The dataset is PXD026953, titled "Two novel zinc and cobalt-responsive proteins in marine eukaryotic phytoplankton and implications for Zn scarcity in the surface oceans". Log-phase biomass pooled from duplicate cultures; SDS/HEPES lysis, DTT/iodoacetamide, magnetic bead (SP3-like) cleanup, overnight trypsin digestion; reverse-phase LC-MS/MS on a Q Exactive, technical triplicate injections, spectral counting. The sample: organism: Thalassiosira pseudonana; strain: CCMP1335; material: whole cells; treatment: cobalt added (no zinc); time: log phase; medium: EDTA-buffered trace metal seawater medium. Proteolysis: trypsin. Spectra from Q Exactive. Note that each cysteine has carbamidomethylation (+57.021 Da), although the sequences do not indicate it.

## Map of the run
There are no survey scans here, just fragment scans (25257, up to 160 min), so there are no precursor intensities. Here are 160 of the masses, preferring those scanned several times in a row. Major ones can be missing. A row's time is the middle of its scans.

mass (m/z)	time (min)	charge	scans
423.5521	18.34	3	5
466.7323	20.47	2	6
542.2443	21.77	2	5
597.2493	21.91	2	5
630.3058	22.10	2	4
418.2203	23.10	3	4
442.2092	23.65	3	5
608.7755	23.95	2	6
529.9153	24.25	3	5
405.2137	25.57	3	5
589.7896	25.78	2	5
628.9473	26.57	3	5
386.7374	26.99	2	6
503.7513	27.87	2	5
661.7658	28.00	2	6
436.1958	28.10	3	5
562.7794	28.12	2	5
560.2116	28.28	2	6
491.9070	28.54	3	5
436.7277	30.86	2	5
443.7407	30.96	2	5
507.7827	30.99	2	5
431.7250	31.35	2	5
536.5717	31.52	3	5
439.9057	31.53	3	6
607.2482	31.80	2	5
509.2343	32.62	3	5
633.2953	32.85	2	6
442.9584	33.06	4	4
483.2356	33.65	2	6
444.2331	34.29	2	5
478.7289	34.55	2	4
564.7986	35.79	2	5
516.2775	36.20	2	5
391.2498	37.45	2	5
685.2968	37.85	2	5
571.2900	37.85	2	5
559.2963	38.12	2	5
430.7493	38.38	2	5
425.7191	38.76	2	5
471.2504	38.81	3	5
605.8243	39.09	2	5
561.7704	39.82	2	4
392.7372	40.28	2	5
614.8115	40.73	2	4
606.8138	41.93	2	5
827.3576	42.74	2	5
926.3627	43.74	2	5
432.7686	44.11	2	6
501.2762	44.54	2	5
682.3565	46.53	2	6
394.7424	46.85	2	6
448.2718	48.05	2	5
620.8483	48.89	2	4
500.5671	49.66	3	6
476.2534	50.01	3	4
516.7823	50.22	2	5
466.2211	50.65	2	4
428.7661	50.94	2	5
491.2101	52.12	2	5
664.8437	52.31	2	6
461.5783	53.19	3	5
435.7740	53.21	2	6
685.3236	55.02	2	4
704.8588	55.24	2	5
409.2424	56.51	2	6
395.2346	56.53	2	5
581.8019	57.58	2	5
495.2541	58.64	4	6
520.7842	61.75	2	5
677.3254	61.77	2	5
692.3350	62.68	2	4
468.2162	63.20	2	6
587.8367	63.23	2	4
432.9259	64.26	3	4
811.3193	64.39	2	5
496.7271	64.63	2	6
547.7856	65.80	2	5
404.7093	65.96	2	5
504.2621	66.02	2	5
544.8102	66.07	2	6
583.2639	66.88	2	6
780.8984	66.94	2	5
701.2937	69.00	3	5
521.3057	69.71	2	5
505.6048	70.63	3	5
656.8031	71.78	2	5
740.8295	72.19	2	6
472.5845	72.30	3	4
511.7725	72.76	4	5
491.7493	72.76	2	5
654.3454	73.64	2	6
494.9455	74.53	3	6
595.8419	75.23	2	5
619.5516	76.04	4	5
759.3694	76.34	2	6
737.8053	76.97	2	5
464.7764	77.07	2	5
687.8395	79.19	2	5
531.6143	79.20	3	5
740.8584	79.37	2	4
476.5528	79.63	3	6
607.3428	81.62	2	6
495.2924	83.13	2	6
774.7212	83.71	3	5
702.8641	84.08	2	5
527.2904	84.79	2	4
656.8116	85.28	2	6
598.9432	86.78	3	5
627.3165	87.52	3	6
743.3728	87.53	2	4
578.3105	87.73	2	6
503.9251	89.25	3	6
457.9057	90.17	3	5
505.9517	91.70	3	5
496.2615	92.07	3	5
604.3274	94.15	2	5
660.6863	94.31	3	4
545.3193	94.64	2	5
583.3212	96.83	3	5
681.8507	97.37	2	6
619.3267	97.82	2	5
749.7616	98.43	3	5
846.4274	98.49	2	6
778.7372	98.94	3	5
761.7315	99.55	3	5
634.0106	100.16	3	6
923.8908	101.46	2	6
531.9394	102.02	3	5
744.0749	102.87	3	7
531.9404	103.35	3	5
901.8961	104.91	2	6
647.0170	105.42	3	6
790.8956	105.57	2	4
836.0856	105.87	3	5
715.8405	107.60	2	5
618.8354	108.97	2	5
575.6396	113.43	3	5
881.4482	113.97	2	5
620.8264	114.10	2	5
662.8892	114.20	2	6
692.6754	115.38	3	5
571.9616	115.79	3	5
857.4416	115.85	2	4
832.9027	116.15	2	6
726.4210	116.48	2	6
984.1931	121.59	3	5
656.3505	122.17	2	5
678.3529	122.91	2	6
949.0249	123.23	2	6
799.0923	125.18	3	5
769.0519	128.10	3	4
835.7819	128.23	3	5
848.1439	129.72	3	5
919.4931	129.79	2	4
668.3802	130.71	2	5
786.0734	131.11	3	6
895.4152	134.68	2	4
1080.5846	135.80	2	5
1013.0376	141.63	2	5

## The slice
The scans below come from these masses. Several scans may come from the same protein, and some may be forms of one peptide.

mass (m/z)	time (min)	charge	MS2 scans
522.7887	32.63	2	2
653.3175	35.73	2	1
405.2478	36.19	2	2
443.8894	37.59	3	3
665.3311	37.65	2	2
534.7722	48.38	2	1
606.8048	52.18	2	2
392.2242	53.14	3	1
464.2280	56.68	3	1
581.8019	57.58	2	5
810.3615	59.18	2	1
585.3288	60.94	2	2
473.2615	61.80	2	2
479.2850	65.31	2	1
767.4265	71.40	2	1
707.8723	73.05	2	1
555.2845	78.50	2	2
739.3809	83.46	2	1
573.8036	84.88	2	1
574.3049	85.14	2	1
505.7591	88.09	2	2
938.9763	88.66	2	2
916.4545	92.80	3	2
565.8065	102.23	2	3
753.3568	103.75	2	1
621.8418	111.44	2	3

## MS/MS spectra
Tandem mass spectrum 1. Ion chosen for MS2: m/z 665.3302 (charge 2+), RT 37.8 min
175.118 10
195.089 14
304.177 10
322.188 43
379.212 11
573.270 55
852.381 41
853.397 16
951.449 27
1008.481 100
Possible sequences:
1. LAHGVSNEEFAR - 0.90
Source protein: Uncharacterized protein (THAPSDRAFT_36107, B8C8S2, Thalassiosira pseudonana)
Matched peaks:
y1	175.118
internal HG	195.089
b3-H2O	304.177
b3	322.188
b4	379.212
y10^2	573.270
y7	852.381
y8	951.449
y9	1008.481

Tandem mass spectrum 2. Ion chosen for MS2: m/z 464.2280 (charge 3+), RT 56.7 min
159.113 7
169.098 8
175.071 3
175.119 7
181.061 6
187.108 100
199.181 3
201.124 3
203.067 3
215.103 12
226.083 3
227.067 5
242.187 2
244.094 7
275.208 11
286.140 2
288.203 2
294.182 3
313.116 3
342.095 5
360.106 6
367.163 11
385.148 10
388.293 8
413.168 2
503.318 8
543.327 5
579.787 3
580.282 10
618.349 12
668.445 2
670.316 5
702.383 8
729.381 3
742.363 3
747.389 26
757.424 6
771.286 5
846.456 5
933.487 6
Possible sequences:
1. DVQDSVEDDLKK - 0.99
Source protein: Plastid lipid-associated protein/fibrillin conserved domain-containing protein (THAPSDRAFT_5362, B8C2Q2, Thalassiosira pseudonana)
Matched peaks:
internal DS-CO	175.071
a2	187.108
internal DS	203.067
b2	215.103
internal LK	242.187
internal QD	244.094
y2	275.208
internal EDD-H2O	342.095
internal EDD	360.106
y3	388.293
y4	503.318
y10-H2O^2	579.787
y10-NH3^2	580.282
y5	618.349
y6-H2O	729.381
y6	747.389
y7	846.456
y8	933.487

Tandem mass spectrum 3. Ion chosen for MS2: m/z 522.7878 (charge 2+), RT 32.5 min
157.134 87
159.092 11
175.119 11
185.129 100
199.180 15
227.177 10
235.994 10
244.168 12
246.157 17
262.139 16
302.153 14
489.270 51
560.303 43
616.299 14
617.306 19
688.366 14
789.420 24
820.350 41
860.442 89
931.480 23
Possible sequences:
1. LAATQAGGLDK - 0.99
Source protein: Major facilitator superfamily (MFS) profile domain-containing protein (THAPSDRAFT_23782, B8C718, Thalassiosira pseudonana)
Matched peaks:
a2	157.134
b2	185.129
y2	262.139
y5	489.270
y6	560.303
y7	688.366
y8	789.420
y9	860.442
y10	931.480

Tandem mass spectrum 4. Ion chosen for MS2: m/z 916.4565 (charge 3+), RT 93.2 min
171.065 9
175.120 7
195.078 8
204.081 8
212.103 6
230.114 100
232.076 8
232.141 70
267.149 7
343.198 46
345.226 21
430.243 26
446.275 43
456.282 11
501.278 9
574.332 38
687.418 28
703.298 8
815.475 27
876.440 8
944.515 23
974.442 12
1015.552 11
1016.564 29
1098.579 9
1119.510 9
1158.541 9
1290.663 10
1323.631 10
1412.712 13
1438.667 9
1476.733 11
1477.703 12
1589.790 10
Possible sequences:
1. TQILSGSDGDIALGEQM(ox)AEQIQTIGR - 0.99
Source protein: Uncharacterized protein (THAPSDRAFT_36107, B8C8S2, Thalassiosira pseudonana)
Matched peaks:
y1	175.120
b2-H2O	212.103
b2	230.114
y2	232.141
b3	343.198
y3	345.226
y4	446.275
b4	456.282
y5	574.332
y6	687.418
y7	815.475
y8	944.515
b10	974.442
y9	1015.552
y11	1290.663
y13-CH4SO	1412.712
y13	1476.733
y14	1589.790
Probably mixed in: CAYDGAFGDDFLAPTGR, charge 2, m/z 916.90; its peaks: b2 232.076, y4 430.243, y5 501.278, y13 1323.631, y14 1438.667

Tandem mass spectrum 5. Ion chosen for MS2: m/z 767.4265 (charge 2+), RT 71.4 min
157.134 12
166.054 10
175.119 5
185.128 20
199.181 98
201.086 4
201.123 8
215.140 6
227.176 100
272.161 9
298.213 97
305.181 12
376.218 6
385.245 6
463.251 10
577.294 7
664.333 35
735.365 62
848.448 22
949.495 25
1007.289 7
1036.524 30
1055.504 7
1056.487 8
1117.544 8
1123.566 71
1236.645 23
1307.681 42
Possible sequences:
1. LIALSSTLASNSATGK - 0.99
Source protein: Plastid lipid-associated protein/fibrillin conserved domain-containing protein (THAPSDRAFT_5362, B8C2Q2, Thalassiosira pseudonana)
Matched peaks:
internal IA-CO	157.134
internal IA	185.128
a2	199.181
internal LS	201.123
internal TL	215.140
b2	227.176
internal ALS	272.161
b3	298.213
y3	305.181
y4	376.218
internal IALS	385.245
y5	463.251
y6	577.294
y7	664.333
y8	735.365
y9	848.448
y10	949.495
y11	1036.524
y12	1123.566
y13	1236.645
y14	1307.681

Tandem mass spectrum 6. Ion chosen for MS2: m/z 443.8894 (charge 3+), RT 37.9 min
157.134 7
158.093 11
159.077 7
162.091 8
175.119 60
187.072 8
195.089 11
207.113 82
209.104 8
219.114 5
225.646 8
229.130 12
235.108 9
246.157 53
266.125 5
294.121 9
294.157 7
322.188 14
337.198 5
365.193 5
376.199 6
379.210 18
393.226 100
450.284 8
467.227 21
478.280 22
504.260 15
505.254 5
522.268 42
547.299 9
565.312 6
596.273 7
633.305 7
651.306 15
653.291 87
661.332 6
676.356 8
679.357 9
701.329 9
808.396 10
The same neutral mass as scan 1, in a different charge state and at about the same time. The peaks in common include scan 1's b3, b4 and y1.
Possible sequences:
1. LAHGVSNEEFAR - 0.99
Source protein: Uncharacterized protein (THAPSDRAFT_36107, B8C8S2, Thalassiosira pseudonana)
Matched peaks:
a2	157.134
y1-NH3	158.093
y1	175.119
internal HG	195.089
internal AH	209.104
internal FA	219.114
y2-NH3	229.130
y2	246.157
internal AHG	266.125
internal HGV	294.157
b3	322.188
internal AHGV	365.193
y3-NH3	376.199
b4	379.210
y3	393.226
a5	450.284
y8-H2O^2	467.227
b5	478.280
y4-H2O	504.260
y4	522.268
b6-H2O	547.299
b6	565.312
y5-H2O	633.305
y5	651.306
b7	679.357
b8	808.396

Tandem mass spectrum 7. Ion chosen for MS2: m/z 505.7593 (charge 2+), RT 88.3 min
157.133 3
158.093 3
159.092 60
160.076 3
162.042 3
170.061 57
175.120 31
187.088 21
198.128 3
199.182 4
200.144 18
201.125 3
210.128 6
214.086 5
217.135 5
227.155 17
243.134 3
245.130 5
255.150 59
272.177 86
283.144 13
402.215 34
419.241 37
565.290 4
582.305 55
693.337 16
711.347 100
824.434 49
Possible sequences:
1. WIEYPFR - 0.99
Source protein: Major facilitator superfamily (MFS) profile domain-containing protein (THAPSDRAFT_23782, B8C718, Thalassiosira pseudonana)
Matched peaks:
y1-NH3	158.093
imm. W	159.092
y1	175.120
internal PF-CO	217.135
internal IE	243.134
internal PF	245.130
a2	272.177
y4-NH3^2	283.144
y3-NH3	402.215
y3	419.241
y4	582.305
y5-H2O	693.337
y5	711.347
y6	824.434

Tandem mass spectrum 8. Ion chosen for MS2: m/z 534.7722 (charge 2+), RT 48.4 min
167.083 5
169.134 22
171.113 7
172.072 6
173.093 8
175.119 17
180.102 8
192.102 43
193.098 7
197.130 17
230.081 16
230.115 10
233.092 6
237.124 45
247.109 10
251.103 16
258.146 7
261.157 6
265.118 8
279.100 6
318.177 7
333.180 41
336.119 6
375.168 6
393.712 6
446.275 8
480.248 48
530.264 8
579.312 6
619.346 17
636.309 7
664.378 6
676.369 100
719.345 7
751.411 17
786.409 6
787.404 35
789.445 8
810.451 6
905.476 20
Possible sequences:
1. YTQPVFGEK - 0.99
Source protein: Uncharacterized protein (THAPSDRAFT_21414, B8BV60, Thalassiosira pseudonana)
Matched peaks:
internal PV-CO	169.134
internal PV	197.130
internal TQ	230.115
a2	237.124
b2-H2O	247.109
y2-H2O	258.146
b2	265.118
y3	333.180
b3-H2O	375.168
y7-H2O^2	393.712
y4	480.248
internal PVFGE	530.264
y5	579.312
y6	676.369
b6-NH3	719.345
y7-H2O	786.409
y7-NH3	787.404
y8	905.476

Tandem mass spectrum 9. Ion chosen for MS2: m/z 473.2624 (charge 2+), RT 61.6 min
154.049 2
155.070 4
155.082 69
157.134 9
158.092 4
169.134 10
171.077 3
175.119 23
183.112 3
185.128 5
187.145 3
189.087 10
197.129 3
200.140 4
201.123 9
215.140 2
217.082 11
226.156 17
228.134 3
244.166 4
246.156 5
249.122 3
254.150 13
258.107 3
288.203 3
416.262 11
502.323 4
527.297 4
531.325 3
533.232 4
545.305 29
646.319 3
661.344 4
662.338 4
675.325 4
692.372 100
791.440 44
Possible sequences:
1. GPVFEQLR - 0.99
Source protein: Plastid lipid-associated protein/fibrillin conserved domain-containing protein (THAPSDRAFT_5362, B8C2Q2, Thalassiosira pseudonana)
Matched peaks:
b2	155.082
y1-NH3	158.092
internal PV-CO	169.134
y1	175.119
internal PV	197.129
a3	226.156
b3	254.150
internal EQ	258.107
y2	288.203
y3	416.262
y4-H2O	527.297
y4	545.305
y5	692.372
y6	791.440

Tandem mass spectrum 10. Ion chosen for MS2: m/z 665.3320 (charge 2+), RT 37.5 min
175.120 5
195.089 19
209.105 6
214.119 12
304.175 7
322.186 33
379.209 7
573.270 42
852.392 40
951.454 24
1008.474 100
Same neutral mass as scan 6, in a different charge state and at about the same time. Shared peaks include scan 6's b3, b4 and y1.
Possible sequences:
1. LAHGVSNEEFAR - 0.90
Source protein: Uncharacterized protein (THAPSDRAFT_36107, B8C8S2, Thalassiosira pseudonana)
Matched peaks:
y1	175.120
internal HG	195.089
internal AH	209.105
b3-H2O	304.175
b3	322.186
b4	379.209
y10^2	573.270
y7	852.392
y8	951.454
y9	1008.474

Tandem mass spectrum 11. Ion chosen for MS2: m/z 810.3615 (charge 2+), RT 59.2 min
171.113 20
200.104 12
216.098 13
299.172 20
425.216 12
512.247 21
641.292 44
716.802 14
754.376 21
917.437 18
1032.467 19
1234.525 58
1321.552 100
Possible sequences:
1. VAQSSDDYLESYSR - 0.99
Source protein: Major facilitator superfamily (MFS) profile domain-containing protein (THAPSDRAFT_23782, B8C718, Thalassiosira pseudonana)
Matched peaks:
b2	171.113
internal AQ	200.104
internal QS	216.098
b3	299.172
y3	425.216
y4	512.247
y5	641.292
y12-NH3^2	716.802
y6	754.376
y7	917.437
y8	1032.467
y10	1234.525
y11	1321.552

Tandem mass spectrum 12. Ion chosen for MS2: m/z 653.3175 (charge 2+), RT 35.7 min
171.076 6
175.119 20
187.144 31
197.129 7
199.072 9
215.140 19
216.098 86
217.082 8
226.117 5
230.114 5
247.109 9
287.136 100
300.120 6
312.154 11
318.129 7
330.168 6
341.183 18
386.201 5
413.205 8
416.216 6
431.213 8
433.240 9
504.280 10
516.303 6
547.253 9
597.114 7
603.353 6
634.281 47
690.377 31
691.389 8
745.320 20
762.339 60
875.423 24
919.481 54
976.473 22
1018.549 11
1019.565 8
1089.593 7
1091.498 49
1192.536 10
Possible sequences:
1. LTDTLQSEQDR - 0.99
Source protein: U5 small nuclear ribonucleoprotein, U5 snRNP (THAPSDRAFT_26806, B8BS09, Thalassiosira pseudonana)
Matched peaks:
y1	175.119
a2	187.144
b2-H2O	197.129
internal TD-H2O	199.072
b2	215.140
internal QS	216.098
internal TD	217.082
internal TDT-H2O	300.120
b3-H2O	312.154
internal TDT	318.129
b3	330.168
b4-H2O	413.205
b4	431.213
y4	547.253
y5	634.281
y6-NH3	745.320
y6	762.339
y7	875.423
y8	976.473
y9	1091.498
y10	1192.536

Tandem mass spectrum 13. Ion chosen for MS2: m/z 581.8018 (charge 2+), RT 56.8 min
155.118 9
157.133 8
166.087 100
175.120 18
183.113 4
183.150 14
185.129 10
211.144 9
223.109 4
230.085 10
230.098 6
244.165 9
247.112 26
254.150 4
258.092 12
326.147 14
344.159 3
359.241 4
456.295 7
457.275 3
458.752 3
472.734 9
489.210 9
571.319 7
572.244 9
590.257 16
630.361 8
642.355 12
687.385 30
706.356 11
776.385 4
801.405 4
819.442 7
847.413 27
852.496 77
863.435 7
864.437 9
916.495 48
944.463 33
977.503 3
Possible sequences:
1. VM(ox)PLAEM(ox)LAR - 0.99
Source protein: Uncharacterized protein (THAPSDRAFT_36107, B8C8S2, Thalassiosira pseudonana)
Matched peaks:
y1	175.120
b2-CH4SO	183.113
b2	247.112
y3	359.241
y8^2	458.752
y5-CH4SO	571.319
y6-CH4SO	642.355
y6	706.356
y7	819.442
y8-CH4SO	852.496
y8	916.495
Probably mixed in: TSHYTPIPCGSSPLAR, charge 3, m/z 581.95; its peaks: b3 326.147, y4 456.295, b4 489.210, b5 590.257, y6 630.361, y7 687.385, y8 847.413, y9 944.463

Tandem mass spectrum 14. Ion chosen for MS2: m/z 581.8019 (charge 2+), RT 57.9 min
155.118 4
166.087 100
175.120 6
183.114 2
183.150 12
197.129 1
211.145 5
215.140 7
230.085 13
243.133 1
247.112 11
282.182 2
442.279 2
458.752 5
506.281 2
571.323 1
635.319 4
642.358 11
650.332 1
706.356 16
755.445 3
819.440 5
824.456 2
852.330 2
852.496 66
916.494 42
Same precursor as scan 13. Shared peaks include that scan's b2, y1, y6, y7, y8 and y8^2.
Possible sequences:
1. VM(ox)PLAEM(ox)LAR - 0.99
Source protein: Uncharacterized protein (THAPSDRAFT_36107, B8C8S2, Thalassiosira pseudonana)
Matched peaks:
y1	175.120
b2-CH4SO	183.114
b2	247.112
internal PLA	282.182
y4-CH4SO	442.279
y8^2	458.752
y4	506.281
y5-CH4SO	571.323
y5	635.319
y6-CH4SO	642.358
y6	706.356
y7-CH4SO	755.445
y7	819.440
y8-CH4SO	852.496
y8	916.494

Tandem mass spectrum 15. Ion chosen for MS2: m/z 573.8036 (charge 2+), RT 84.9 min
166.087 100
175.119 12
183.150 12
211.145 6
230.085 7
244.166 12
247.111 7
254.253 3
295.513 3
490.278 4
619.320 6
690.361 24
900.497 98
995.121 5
Against scan 13, the neutral mass is about 16.00 Da lighter. Recurring here: scan 13's b2 and y1. Moved by the same mass: that scan's y6 to 690.361, y8 to 900.497.
Possible sequences:
1. VM(ox)PLAEMLAR - 0.99
Source protein: Uncharacterized protein (THAPSDRAFT_36107, B8C8S2, Thalassiosira pseudonana)
Matched peaks:
y1	175.119
internal PL-CO	183.150
internal PL	211.145
b2	247.111
y4	490.278
y5	619.320
y6	690.361
y8	900.497

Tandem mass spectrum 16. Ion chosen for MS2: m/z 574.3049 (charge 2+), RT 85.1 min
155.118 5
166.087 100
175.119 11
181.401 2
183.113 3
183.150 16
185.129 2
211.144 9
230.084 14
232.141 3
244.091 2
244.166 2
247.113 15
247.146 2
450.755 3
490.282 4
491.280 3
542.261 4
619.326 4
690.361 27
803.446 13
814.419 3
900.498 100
Possible sequences:
1. VM(ox)PLAEMLAR with an M+1 precursor - 0.99
Source protein: Uncharacterized protein (THAPSDRAFT_36107, B8C8S2, Thalassiosira pseudonana)
Matched peaks:
y1	175.119
b2-CH4SO	183.113
internal PL-CO	183.150
internal LA	185.129
internal PL	211.144
b2	247.113
y8^2	450.755
y4	490.282
y5	619.326
y6	690.361
y7	803.446
y8	900.498

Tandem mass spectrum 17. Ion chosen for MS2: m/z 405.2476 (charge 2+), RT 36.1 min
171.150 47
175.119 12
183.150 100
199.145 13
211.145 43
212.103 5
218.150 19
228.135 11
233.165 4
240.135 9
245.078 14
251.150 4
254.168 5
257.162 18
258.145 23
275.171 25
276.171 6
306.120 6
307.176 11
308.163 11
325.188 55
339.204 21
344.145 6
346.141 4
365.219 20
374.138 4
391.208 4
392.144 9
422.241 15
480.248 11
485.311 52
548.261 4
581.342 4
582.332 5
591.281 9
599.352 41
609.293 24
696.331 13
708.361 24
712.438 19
Possible sequences:
1. PLNPIQK - 0.99
Source protein: Plastid lipid-associated protein/fibrillin conserved domain-containing protein (THAPSDRAFT_5362, B8C2Q2, Thalassiosira pseudonana)
Matched peaks:
a2	183.150
b2	211.145
internal NP	212.103
internal LN	228.135
y2-H2O	257.162
y2-NH3	258.145
y2	275.171
b3-H2O	307.176
b3-NH3	308.163
b3	325.188
internal PIQ	339.204
b4	422.241
y4	485.311
y5-NH3	582.332
y5	599.352
y6	712.438

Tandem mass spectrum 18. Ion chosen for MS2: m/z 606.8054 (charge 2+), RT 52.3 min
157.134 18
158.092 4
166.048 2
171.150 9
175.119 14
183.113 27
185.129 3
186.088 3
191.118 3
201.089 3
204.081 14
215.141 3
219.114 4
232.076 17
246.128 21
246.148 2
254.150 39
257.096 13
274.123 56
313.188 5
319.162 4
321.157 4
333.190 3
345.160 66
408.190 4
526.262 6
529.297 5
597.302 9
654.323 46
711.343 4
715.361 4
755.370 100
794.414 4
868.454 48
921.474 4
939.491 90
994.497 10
Possible sequences:
1. LCAITGATSYR - 0.99
Source protein: Amino acid transporter transmembrane domain-containing protein (THAPSDRAFT_23142, B8C604, Thalassiosira pseudonana)
Matched peaks:
internal AI-CO	157.134
y1-NH3	158.092
y1	175.119
internal AI	185.129
internal CA-CO	204.081
internal IT	215.141
internal CA	232.076
a2	246.128
b2	274.123
y2-NH3	321.157
b3	345.160
y3-NH3	408.190
y4	526.262
y5	597.302
y6	654.323
y7	755.370
y8	868.454
y9-H2O	921.474
y9	939.491

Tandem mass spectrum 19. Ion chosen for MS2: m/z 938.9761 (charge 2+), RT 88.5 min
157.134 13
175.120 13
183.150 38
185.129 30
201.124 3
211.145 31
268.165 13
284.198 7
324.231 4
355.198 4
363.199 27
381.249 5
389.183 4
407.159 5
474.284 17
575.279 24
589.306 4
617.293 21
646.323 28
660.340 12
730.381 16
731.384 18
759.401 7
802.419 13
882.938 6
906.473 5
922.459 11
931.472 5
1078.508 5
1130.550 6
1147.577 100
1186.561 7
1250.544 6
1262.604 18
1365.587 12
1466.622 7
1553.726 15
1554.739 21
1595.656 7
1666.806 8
Possible sequences:
1. IPIGSFDPQYIAPDSTR - 0.99
Source protein: Uncharacterized protein (THAPSDRAFT_21414, B8BV60, Thalassiosira pseudonana)
Matched peaks:
internal IA-CO	157.134
y1	175.120
a2	183.150
internal IA	185.129
b2	211.145
internal PIG	268.165
b3	324.231
internal PIGS	355.198
y3	363.199
b4	381.249
internal PQY	389.183
internal GSFD	407.159
y5	575.279
internal PIGSFD	617.293
y6	646.323
b7	730.381
y7	759.401
y8	922.459
y10-NH3	1130.550
y10	1147.577
y11	1262.604
y14	1553.726
y14 isotope	1554.739
y15	1666.806

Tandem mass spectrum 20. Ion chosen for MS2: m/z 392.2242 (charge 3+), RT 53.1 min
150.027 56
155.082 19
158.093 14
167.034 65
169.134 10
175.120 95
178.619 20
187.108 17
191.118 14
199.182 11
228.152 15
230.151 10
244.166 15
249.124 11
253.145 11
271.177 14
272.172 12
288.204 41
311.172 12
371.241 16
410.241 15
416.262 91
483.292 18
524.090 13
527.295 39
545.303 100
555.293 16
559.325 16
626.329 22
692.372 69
Against scan 9, this peptide measures about 229.14 Da heavier. Shared peaks include that scan's y1, y2, y3, y4 and y5. Moved by the same mass: that scan's b3 to 483.292 (b5 here).
Possible sequences:
1. TKGPVFEQLR - 0.99
Source protein: Plastid lipid-associated protein/fibrillin conserved domain-containing protein (THAPSDRAFT_5362, B8C2Q2, Thalassiosira pseudonana)
Matched peaks:
internal GP	155.082
y1-NH3	158.093
y1	175.120
b2	230.151
y2-NH3	271.177
y2	288.204
y3	416.262
b5	483.292
y4-H2O	527.295
y4	545.303
y5	692.372

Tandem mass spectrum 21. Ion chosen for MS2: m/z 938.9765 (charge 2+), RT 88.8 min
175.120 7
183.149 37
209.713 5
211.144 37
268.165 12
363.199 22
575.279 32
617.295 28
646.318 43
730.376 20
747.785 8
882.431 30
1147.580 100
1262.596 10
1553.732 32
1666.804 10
The same precursor as scan 19 and at about the same time. The peaks in common include that scan's y1, y3, y5, y6, y10, y11, y14 and y15.
Possible sequences:
1. IPIGSFDPQYIAPDSTR - 0.99
Source protein: Uncharacterized protein (THAPSDRAFT_21414, B8BV60, Thalassiosira pseudonana)
Matched peaks:
y1	175.120
a2	183.149
b2	211.144
internal PIG	268.165
y3	363.199
y5	575.279
internal PIGSFD	617.295
y6	646.318
b7	730.376
y16^2	882.431
y10	1147.580
y11	1262.596
y14	1553.732
y15	1666.804

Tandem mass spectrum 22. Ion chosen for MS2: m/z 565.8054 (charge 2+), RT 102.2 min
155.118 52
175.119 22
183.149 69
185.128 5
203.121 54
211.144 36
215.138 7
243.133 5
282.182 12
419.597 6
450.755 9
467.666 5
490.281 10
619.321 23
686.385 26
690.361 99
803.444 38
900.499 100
Compared with scan 15, the neutral mass is about 16.00 Da lighter. Recurring here: scan 15's y1, y4, y5, y6 and y8.
Possible sequences:
1. VMPLAEMLAR - 0.99
Source protein: Uncharacterized protein (THAPSDRAFT_36107, B8C8S2, Thalassiosira pseudonana)
Matched peaks:
y1	175.119
internal PL-CO	183.149
internal LA	185.128
a2	203.121
internal PL	211.144
internal PLA	282.182
y8^2	450.755
y4	490.281
y5	619.321
y6	690.361
y7	803.444
y8	900.499

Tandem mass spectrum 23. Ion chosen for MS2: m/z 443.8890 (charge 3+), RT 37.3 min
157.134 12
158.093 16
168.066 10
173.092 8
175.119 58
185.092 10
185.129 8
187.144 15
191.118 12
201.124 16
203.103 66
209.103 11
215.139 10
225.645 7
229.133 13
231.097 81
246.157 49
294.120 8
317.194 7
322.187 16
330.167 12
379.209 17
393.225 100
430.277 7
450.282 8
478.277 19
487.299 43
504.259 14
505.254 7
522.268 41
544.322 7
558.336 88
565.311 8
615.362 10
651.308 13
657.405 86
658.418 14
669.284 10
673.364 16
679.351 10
Same neutral mass as scan 1, in a different charge state and at about the same time. Shared peaks include that scan's b3, b4 and y1.
Possible sequences:
1. LAHGVSNEEFAR - 0.99
Source protein: Uncharacterized protein (THAPSDRAFT_36107, B8C8S2, Thalassiosira pseudonana)
Matched peaks:
a2	157.134
y1-NH3	158.093
y1	175.119
b2	185.129
internal AH	209.103
y2-NH3	229.133
y2	246.157
b3	322.187
b4	379.209
y3	393.225
a5	450.282
b5	478.277
y4-H2O	504.259
y4	522.268
b6	565.311
y5	651.308
b7	679.351
Probably mixed in: TEVAGLAAR, charge 2, m/z 444.25; its peaks: b2 231.097, y3 317.194, b3 330.167, y4 430.277, y5 487.299, y6 558.336, y7 657.405

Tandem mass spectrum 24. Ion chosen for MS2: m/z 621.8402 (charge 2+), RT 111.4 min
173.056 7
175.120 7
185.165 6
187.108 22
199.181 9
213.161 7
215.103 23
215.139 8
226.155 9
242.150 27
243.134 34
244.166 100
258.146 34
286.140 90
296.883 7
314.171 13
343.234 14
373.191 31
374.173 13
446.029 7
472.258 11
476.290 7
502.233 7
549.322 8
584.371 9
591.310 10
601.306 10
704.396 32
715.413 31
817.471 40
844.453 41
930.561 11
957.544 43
Possible sequences:
1. DGILEMLQVPK - 0.99
Source protein: Amino acid transporter transmembrane domain-containing protein (THAPSDRAFT_23142, B8C604, Thalassiosira pseudonana)
Matched peaks:
b2	173.056
internal LE-CO	215.139
y2-H2O	226.155
internal LQ	242.150
internal LE	243.134
y2	244.166
a3	258.146
b3	286.140
y3	343.234
internal MLQ	373.191
internal LEM	374.173
internal MLQV	472.258
internal EMLQ	502.233
y5	584.371
y6	715.413
y7	844.453
y8	957.544

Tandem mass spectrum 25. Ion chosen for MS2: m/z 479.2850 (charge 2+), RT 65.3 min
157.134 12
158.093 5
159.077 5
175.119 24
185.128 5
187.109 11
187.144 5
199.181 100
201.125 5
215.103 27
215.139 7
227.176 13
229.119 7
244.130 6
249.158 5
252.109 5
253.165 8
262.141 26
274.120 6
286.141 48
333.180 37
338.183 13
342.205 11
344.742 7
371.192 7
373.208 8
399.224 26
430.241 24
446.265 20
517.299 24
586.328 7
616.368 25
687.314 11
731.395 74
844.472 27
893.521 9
Possible sequences:
1. ILDVALADK - 0.99
Source protein: U5 small nuclear ribonucleoprotein, U5 snRNP (THAPSDRAFT_26806, B8BS09, Thalassiosira pseudonana)
Matched peaks:
internal AL-CO	157.134
internal AL	185.128
internal DV-CO	187.109
a2	199.181
internal LD-CO	201.125
internal DV	215.103
b2	227.176
internal LD	229.119
y2-H2O	244.130
y2	262.141
internal DVA	286.141
y3	333.180
b3	342.205
internal ALAD	371.192
internal LDVA	399.224
y4	446.265
y5	517.299
y6	616.368
y7	731.395
y8	844.472

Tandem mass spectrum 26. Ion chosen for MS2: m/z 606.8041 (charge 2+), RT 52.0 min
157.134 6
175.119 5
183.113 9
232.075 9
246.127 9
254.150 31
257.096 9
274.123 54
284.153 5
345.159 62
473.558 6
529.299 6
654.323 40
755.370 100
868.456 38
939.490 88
Same precursor as scan 18 and at about the same time. Recurring here: scan 18's b2, b3, y1, y6, y7, y8 and y9.
Possible sequences:
1. LCAITGATSYR - 0.99
Source protein: Amino acid transporter transmembrane domain-containing protein (THAPSDRAFT_23142, B8C604, Thalassiosira pseudonana)
Matched peaks:
y1	175.119
internal CA	232.075
a2	246.127
b2	274.123
b3	345.159
y6	654.323
y7	755.370
y8	868.456
y9	939.490

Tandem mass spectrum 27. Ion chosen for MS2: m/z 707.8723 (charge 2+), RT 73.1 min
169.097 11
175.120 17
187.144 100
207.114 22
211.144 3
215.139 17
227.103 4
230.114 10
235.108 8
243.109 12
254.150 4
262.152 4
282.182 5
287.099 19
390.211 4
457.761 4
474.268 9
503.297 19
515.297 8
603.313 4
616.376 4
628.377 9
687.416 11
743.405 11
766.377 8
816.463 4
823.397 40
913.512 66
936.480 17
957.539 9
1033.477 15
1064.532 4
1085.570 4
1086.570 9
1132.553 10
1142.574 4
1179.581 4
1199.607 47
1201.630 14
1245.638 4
Possible sequences:
1. TIGGGDPEAILQSR with an M+1 precursor - 0.99
Source protein: Plastid lipid-associated protein/fibrillin conserved domain-containing protein (THAPSDRAFT_5362, B8C2Q2, Thalassiosira pseudonana)
Matched peaks:
y1	175.120
a2	187.144
b2	215.139
internal PE	227.103
b3-H2O	254.150
y2	262.152
internal GGGD	287.099
y3	390.211
y4	503.297
y5	616.376
y6	687.416
y7	816.463
y8	913.512
y10	1085.570
y10 isotope	1086.570
y11	1142.574
y12	1199.607

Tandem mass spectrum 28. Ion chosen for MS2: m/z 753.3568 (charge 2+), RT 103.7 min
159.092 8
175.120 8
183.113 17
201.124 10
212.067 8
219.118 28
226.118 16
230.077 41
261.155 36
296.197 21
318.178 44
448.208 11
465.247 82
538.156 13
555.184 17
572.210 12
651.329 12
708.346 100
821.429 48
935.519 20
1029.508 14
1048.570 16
Possible sequences:
1. NDNNNLLGWFGNK - 0.99
Source protein: Plastid lipid-associated protein/fibrillin conserved domain-containing protein (THAPSDRAFT_5362, B8C2Q2, Thalassiosira pseudonana)
Matched peaks:
imm. W	159.092
b2-H2O	212.067
b2	230.077
y2	261.155
y3	318.178
y4	465.247
b5-NH3	555.184
b5	572.210
y5	651.329
y6	708.346
y7	821.429
y9	1048.570

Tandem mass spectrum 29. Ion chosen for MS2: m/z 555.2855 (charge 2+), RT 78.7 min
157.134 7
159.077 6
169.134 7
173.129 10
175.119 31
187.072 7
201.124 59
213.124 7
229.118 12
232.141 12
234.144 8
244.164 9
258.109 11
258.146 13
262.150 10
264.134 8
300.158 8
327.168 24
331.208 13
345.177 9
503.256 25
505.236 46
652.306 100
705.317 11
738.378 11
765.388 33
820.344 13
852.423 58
Possible sequences:
1. SGLSLFGSEGR - 0.99
Source protein: Plastid lipid-associated protein/fibrillin conserved domain-containing protein (THAPSDRAFT_5362, B8C2Q2, Thalassiosira pseudonana)
Matched peaks:
internal EG-CO	159.077
internal LS-CO	173.129
y1	175.119
internal EG	187.072
internal LS	201.124
y2	232.141
b3	258.146
b4-H2O	327.168
b4	345.177
y10-NH3^2	503.256
y5	505.236
y6	652.306
y7	765.388
y8	852.423

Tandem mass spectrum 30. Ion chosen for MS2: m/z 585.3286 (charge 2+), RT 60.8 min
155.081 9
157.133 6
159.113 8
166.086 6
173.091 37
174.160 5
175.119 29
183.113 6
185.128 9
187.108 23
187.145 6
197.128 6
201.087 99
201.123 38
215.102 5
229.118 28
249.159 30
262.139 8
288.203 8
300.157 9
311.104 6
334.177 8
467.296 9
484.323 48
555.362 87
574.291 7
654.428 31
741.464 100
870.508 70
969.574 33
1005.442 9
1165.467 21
Possible sequences:
1. AEVESVAPVLR - 0.99
Source protein: Plastid lipid-associated protein/fibrillin conserved domain-containing protein (THAPSDRAFT_5362, B8C2Q2, Thalassiosira pseudonana)
Matched peaks:
internal SV-CO	159.113
a2	173.091
y1	175.119
internal SV	187.108
internal PV	197.128
b2	201.087
internal EV-CO	201.123
internal EV	229.118
y2	288.203
b3	300.157
y4-NH3	467.296
y4	484.323
y5	555.362
y6	654.428
y7	741.464
y8	870.508
y9	969.574

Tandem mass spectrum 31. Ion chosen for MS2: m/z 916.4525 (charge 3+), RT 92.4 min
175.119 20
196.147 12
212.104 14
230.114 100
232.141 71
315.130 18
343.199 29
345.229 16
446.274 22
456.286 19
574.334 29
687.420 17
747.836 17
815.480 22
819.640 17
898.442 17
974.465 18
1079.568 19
Same precursor as scan 4. The peaks in common include scan 4's b4, y1, y2, y3, y4, y5, y6 and y7.
Possible sequences:
1. TQILSGSDGDIALGEQM(ox)AEQIQTIGR - 0.90
Source protein: Uncharacterized protein (THAPSDRAFT_36107, B8C8S2, Thalassiosira pseudonana)
Matched peaks:
y1	175.119
b2-H2O	212.104
b2	230.114
y2	232.141
internal GEQ	315.130
b3	343.199
y3	345.229
y4	446.274
b4	456.286
y5	574.334
y6	687.420
y7	815.480

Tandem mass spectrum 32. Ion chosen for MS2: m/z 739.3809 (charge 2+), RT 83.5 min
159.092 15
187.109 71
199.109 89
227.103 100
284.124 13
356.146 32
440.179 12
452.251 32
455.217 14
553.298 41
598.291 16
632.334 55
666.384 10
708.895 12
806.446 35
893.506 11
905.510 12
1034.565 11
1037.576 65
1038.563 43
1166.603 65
Possible sequences:
1. DVPEGSNILTTGFK - 0.99
Source protein: Major facilitator superfamily (MFS) profile domain-containing protein (THAPSDRAFT_23782, B8C718, Thalassiosira pseudonana)
Matched peaks:
a2	187.109
internal PE-CO	199.109
internal PE	227.103
internal PEG	284.124
y4	452.251
y5	553.298
y12^2	632.334
y6	666.384
y8	893.506
y10	1037.576
y11	1166.603

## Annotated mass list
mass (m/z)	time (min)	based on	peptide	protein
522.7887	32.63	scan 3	LAATQAGGLDK	Major facilitator superfamily (MFS) profile domain-containing protein (B8C718)
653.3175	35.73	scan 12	LTDTLQSEQDR	U5 small nuclear ribonucleoprotein, U5 snRNP (B8BS09)
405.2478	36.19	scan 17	PLNPIQK	Plastid lipid-associated protein/fibrillin conserved domain-containing protein (B8C2Q2)
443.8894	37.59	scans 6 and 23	LAHGVSNEEFAR	Uncharacterized protein (B8C8S2)
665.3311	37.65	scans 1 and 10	LAHGVSNEEFAR	Uncharacterized protein (B8C8S2)
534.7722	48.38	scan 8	YTQPVFGEK	Uncharacterized protein (B8BV60)
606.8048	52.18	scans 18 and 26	LCAITGATSYR	Amino acid transporter transmembrane domain-containing protein (B8C604)
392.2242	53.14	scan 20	TKGPVFEQLR	Plastid lipid-associated protein/fibrillin conserved domain-containing protein (B8C2Q2)
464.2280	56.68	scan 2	DVQDSVEDDLKK	Plastid lipid-associated protein/fibrillin conserved domain-containing protein (B8C2Q2)
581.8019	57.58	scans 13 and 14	VM(ox)PLAEM(ox)LAR	Uncharacterized protein (B8C8S2)
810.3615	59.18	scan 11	VAQSSDDYLESYSR	Major facilitator superfamily (MFS) profile domain-containing protein (B8C718)
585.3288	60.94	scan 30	AEVESVAPVLR	Plastid lipid-associated protein/fibrillin conserved domain-containing protein (B8C2Q2)
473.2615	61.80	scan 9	GPVFEQLR	Plastid lipid-associated protein/fibrillin conserved domain-containing protein (B8C2Q2)
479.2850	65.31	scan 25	ILDVALADK	U5 small nuclear ribonucleoprotein, U5 snRNP (B8BS09)
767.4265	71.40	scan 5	LIALSSTLASNSATGK	Plastid lipid-associated protein/fibrillin conserved domain-containing protein (B8C2Q2)
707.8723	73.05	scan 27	TIGGGDPEAILQSR with an M+1 precursor	Plastid lipid-associated protein/fibrillin conserved domain-containing protein (B8C2Q2)
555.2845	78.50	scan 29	SGLSLFGSEGR	Plastid lipid-associated protein/fibrillin conserved domain-containing protein (B8C2Q2)
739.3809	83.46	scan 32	DVPEGSNILTTGFK	Major facilitator superfamily (MFS) profile domain-containing protein (B8C718)
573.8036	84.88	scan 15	VM(ox)PLAEMLAR	Uncharacterized protein (B8C8S2)
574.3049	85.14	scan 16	VM(ox)PLAEMLAR with an M+1 precursor	Uncharacterized protein (B8C8S2)
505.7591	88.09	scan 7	WIEYPFR	Major facilitator superfamily (MFS) profile domain-containing protein (B8C718)
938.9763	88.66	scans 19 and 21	IPIGSFDPQYIAPDSTR	Uncharacterized protein (B8BV60)
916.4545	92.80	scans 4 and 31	TQILSGSDGDIALGEQM(ox)AEQIQTIGR	Uncharacterized protein (B8C8S2)
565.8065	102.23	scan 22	VMPLAEMLAR	Uncharacterized protein (B8C8S2)
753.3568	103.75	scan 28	NDNNNLLGWFGNK	Plastid lipid-associated protein/fibrillin conserved domain-containing protein (B8C2Q2)
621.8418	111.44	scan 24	DGILEMLQVPK	Amino acid transporter transmembrane domain-containing protein (B8C604)

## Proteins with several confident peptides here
- Scans 1, 4, 6, 10, 13, 14, 15, 16, 22, 23 and 31: 3 peptides of Uncharacterized protein (THAPSDRAFT_36107, B8C8S2, Thalassiosira pseudonana). These scans cover residues 7-18 and 25-60 of its 108 residues.
- Scans 2, 5, 9, 17, 20, 27, 28, 29 and 30: 9 peptides of Plastid lipid-associated protein/fibrillin conserved domain-containing protein (THAPSDRAFT_5362, B8C2Q2, Thalassiosira pseudonana). These scans cover residues 70-83, 86-101, 158-170, 177-194, 273-283, 339-348 and 508-519 of its 543 residues.
- Scans 3, 7, 11 and 32: 4 peptides of Major facilitator superfamily (MFS) profile domain-containing protein (THAPSDRAFT_23782, B8C718, Thalassiosira pseudonana). These scans cover residues 54-60, 100-110, 278-291 and 496-509 of its 544 residues.
- Scans 8, 19 and 21: 2 peptides of Uncharacterized protein (THAPSDRAFT_21414, B8BV60, Thalassiosira pseudonana). These scans cover residues 171-187 and 467-475 of its 926 residues.
- Scans 12 and 25: 2 peptides of U5 small nuclear ribonucleoprotein, U5 snRNP (THAPSDRAFT_26806, B8BS09, Thalassiosira pseudonana). These scans cover residues 78-88 and 722-730 of its 905 residues.
- Scans 18, 24 and 26: 2 peptides of Amino acid transporter transmembrane domain-containing protein (THAPSDRAFT_23142, B8C604, Thalassiosira pseudonana). These scans cover residues 129-139 and 374-384 of its 482 residues.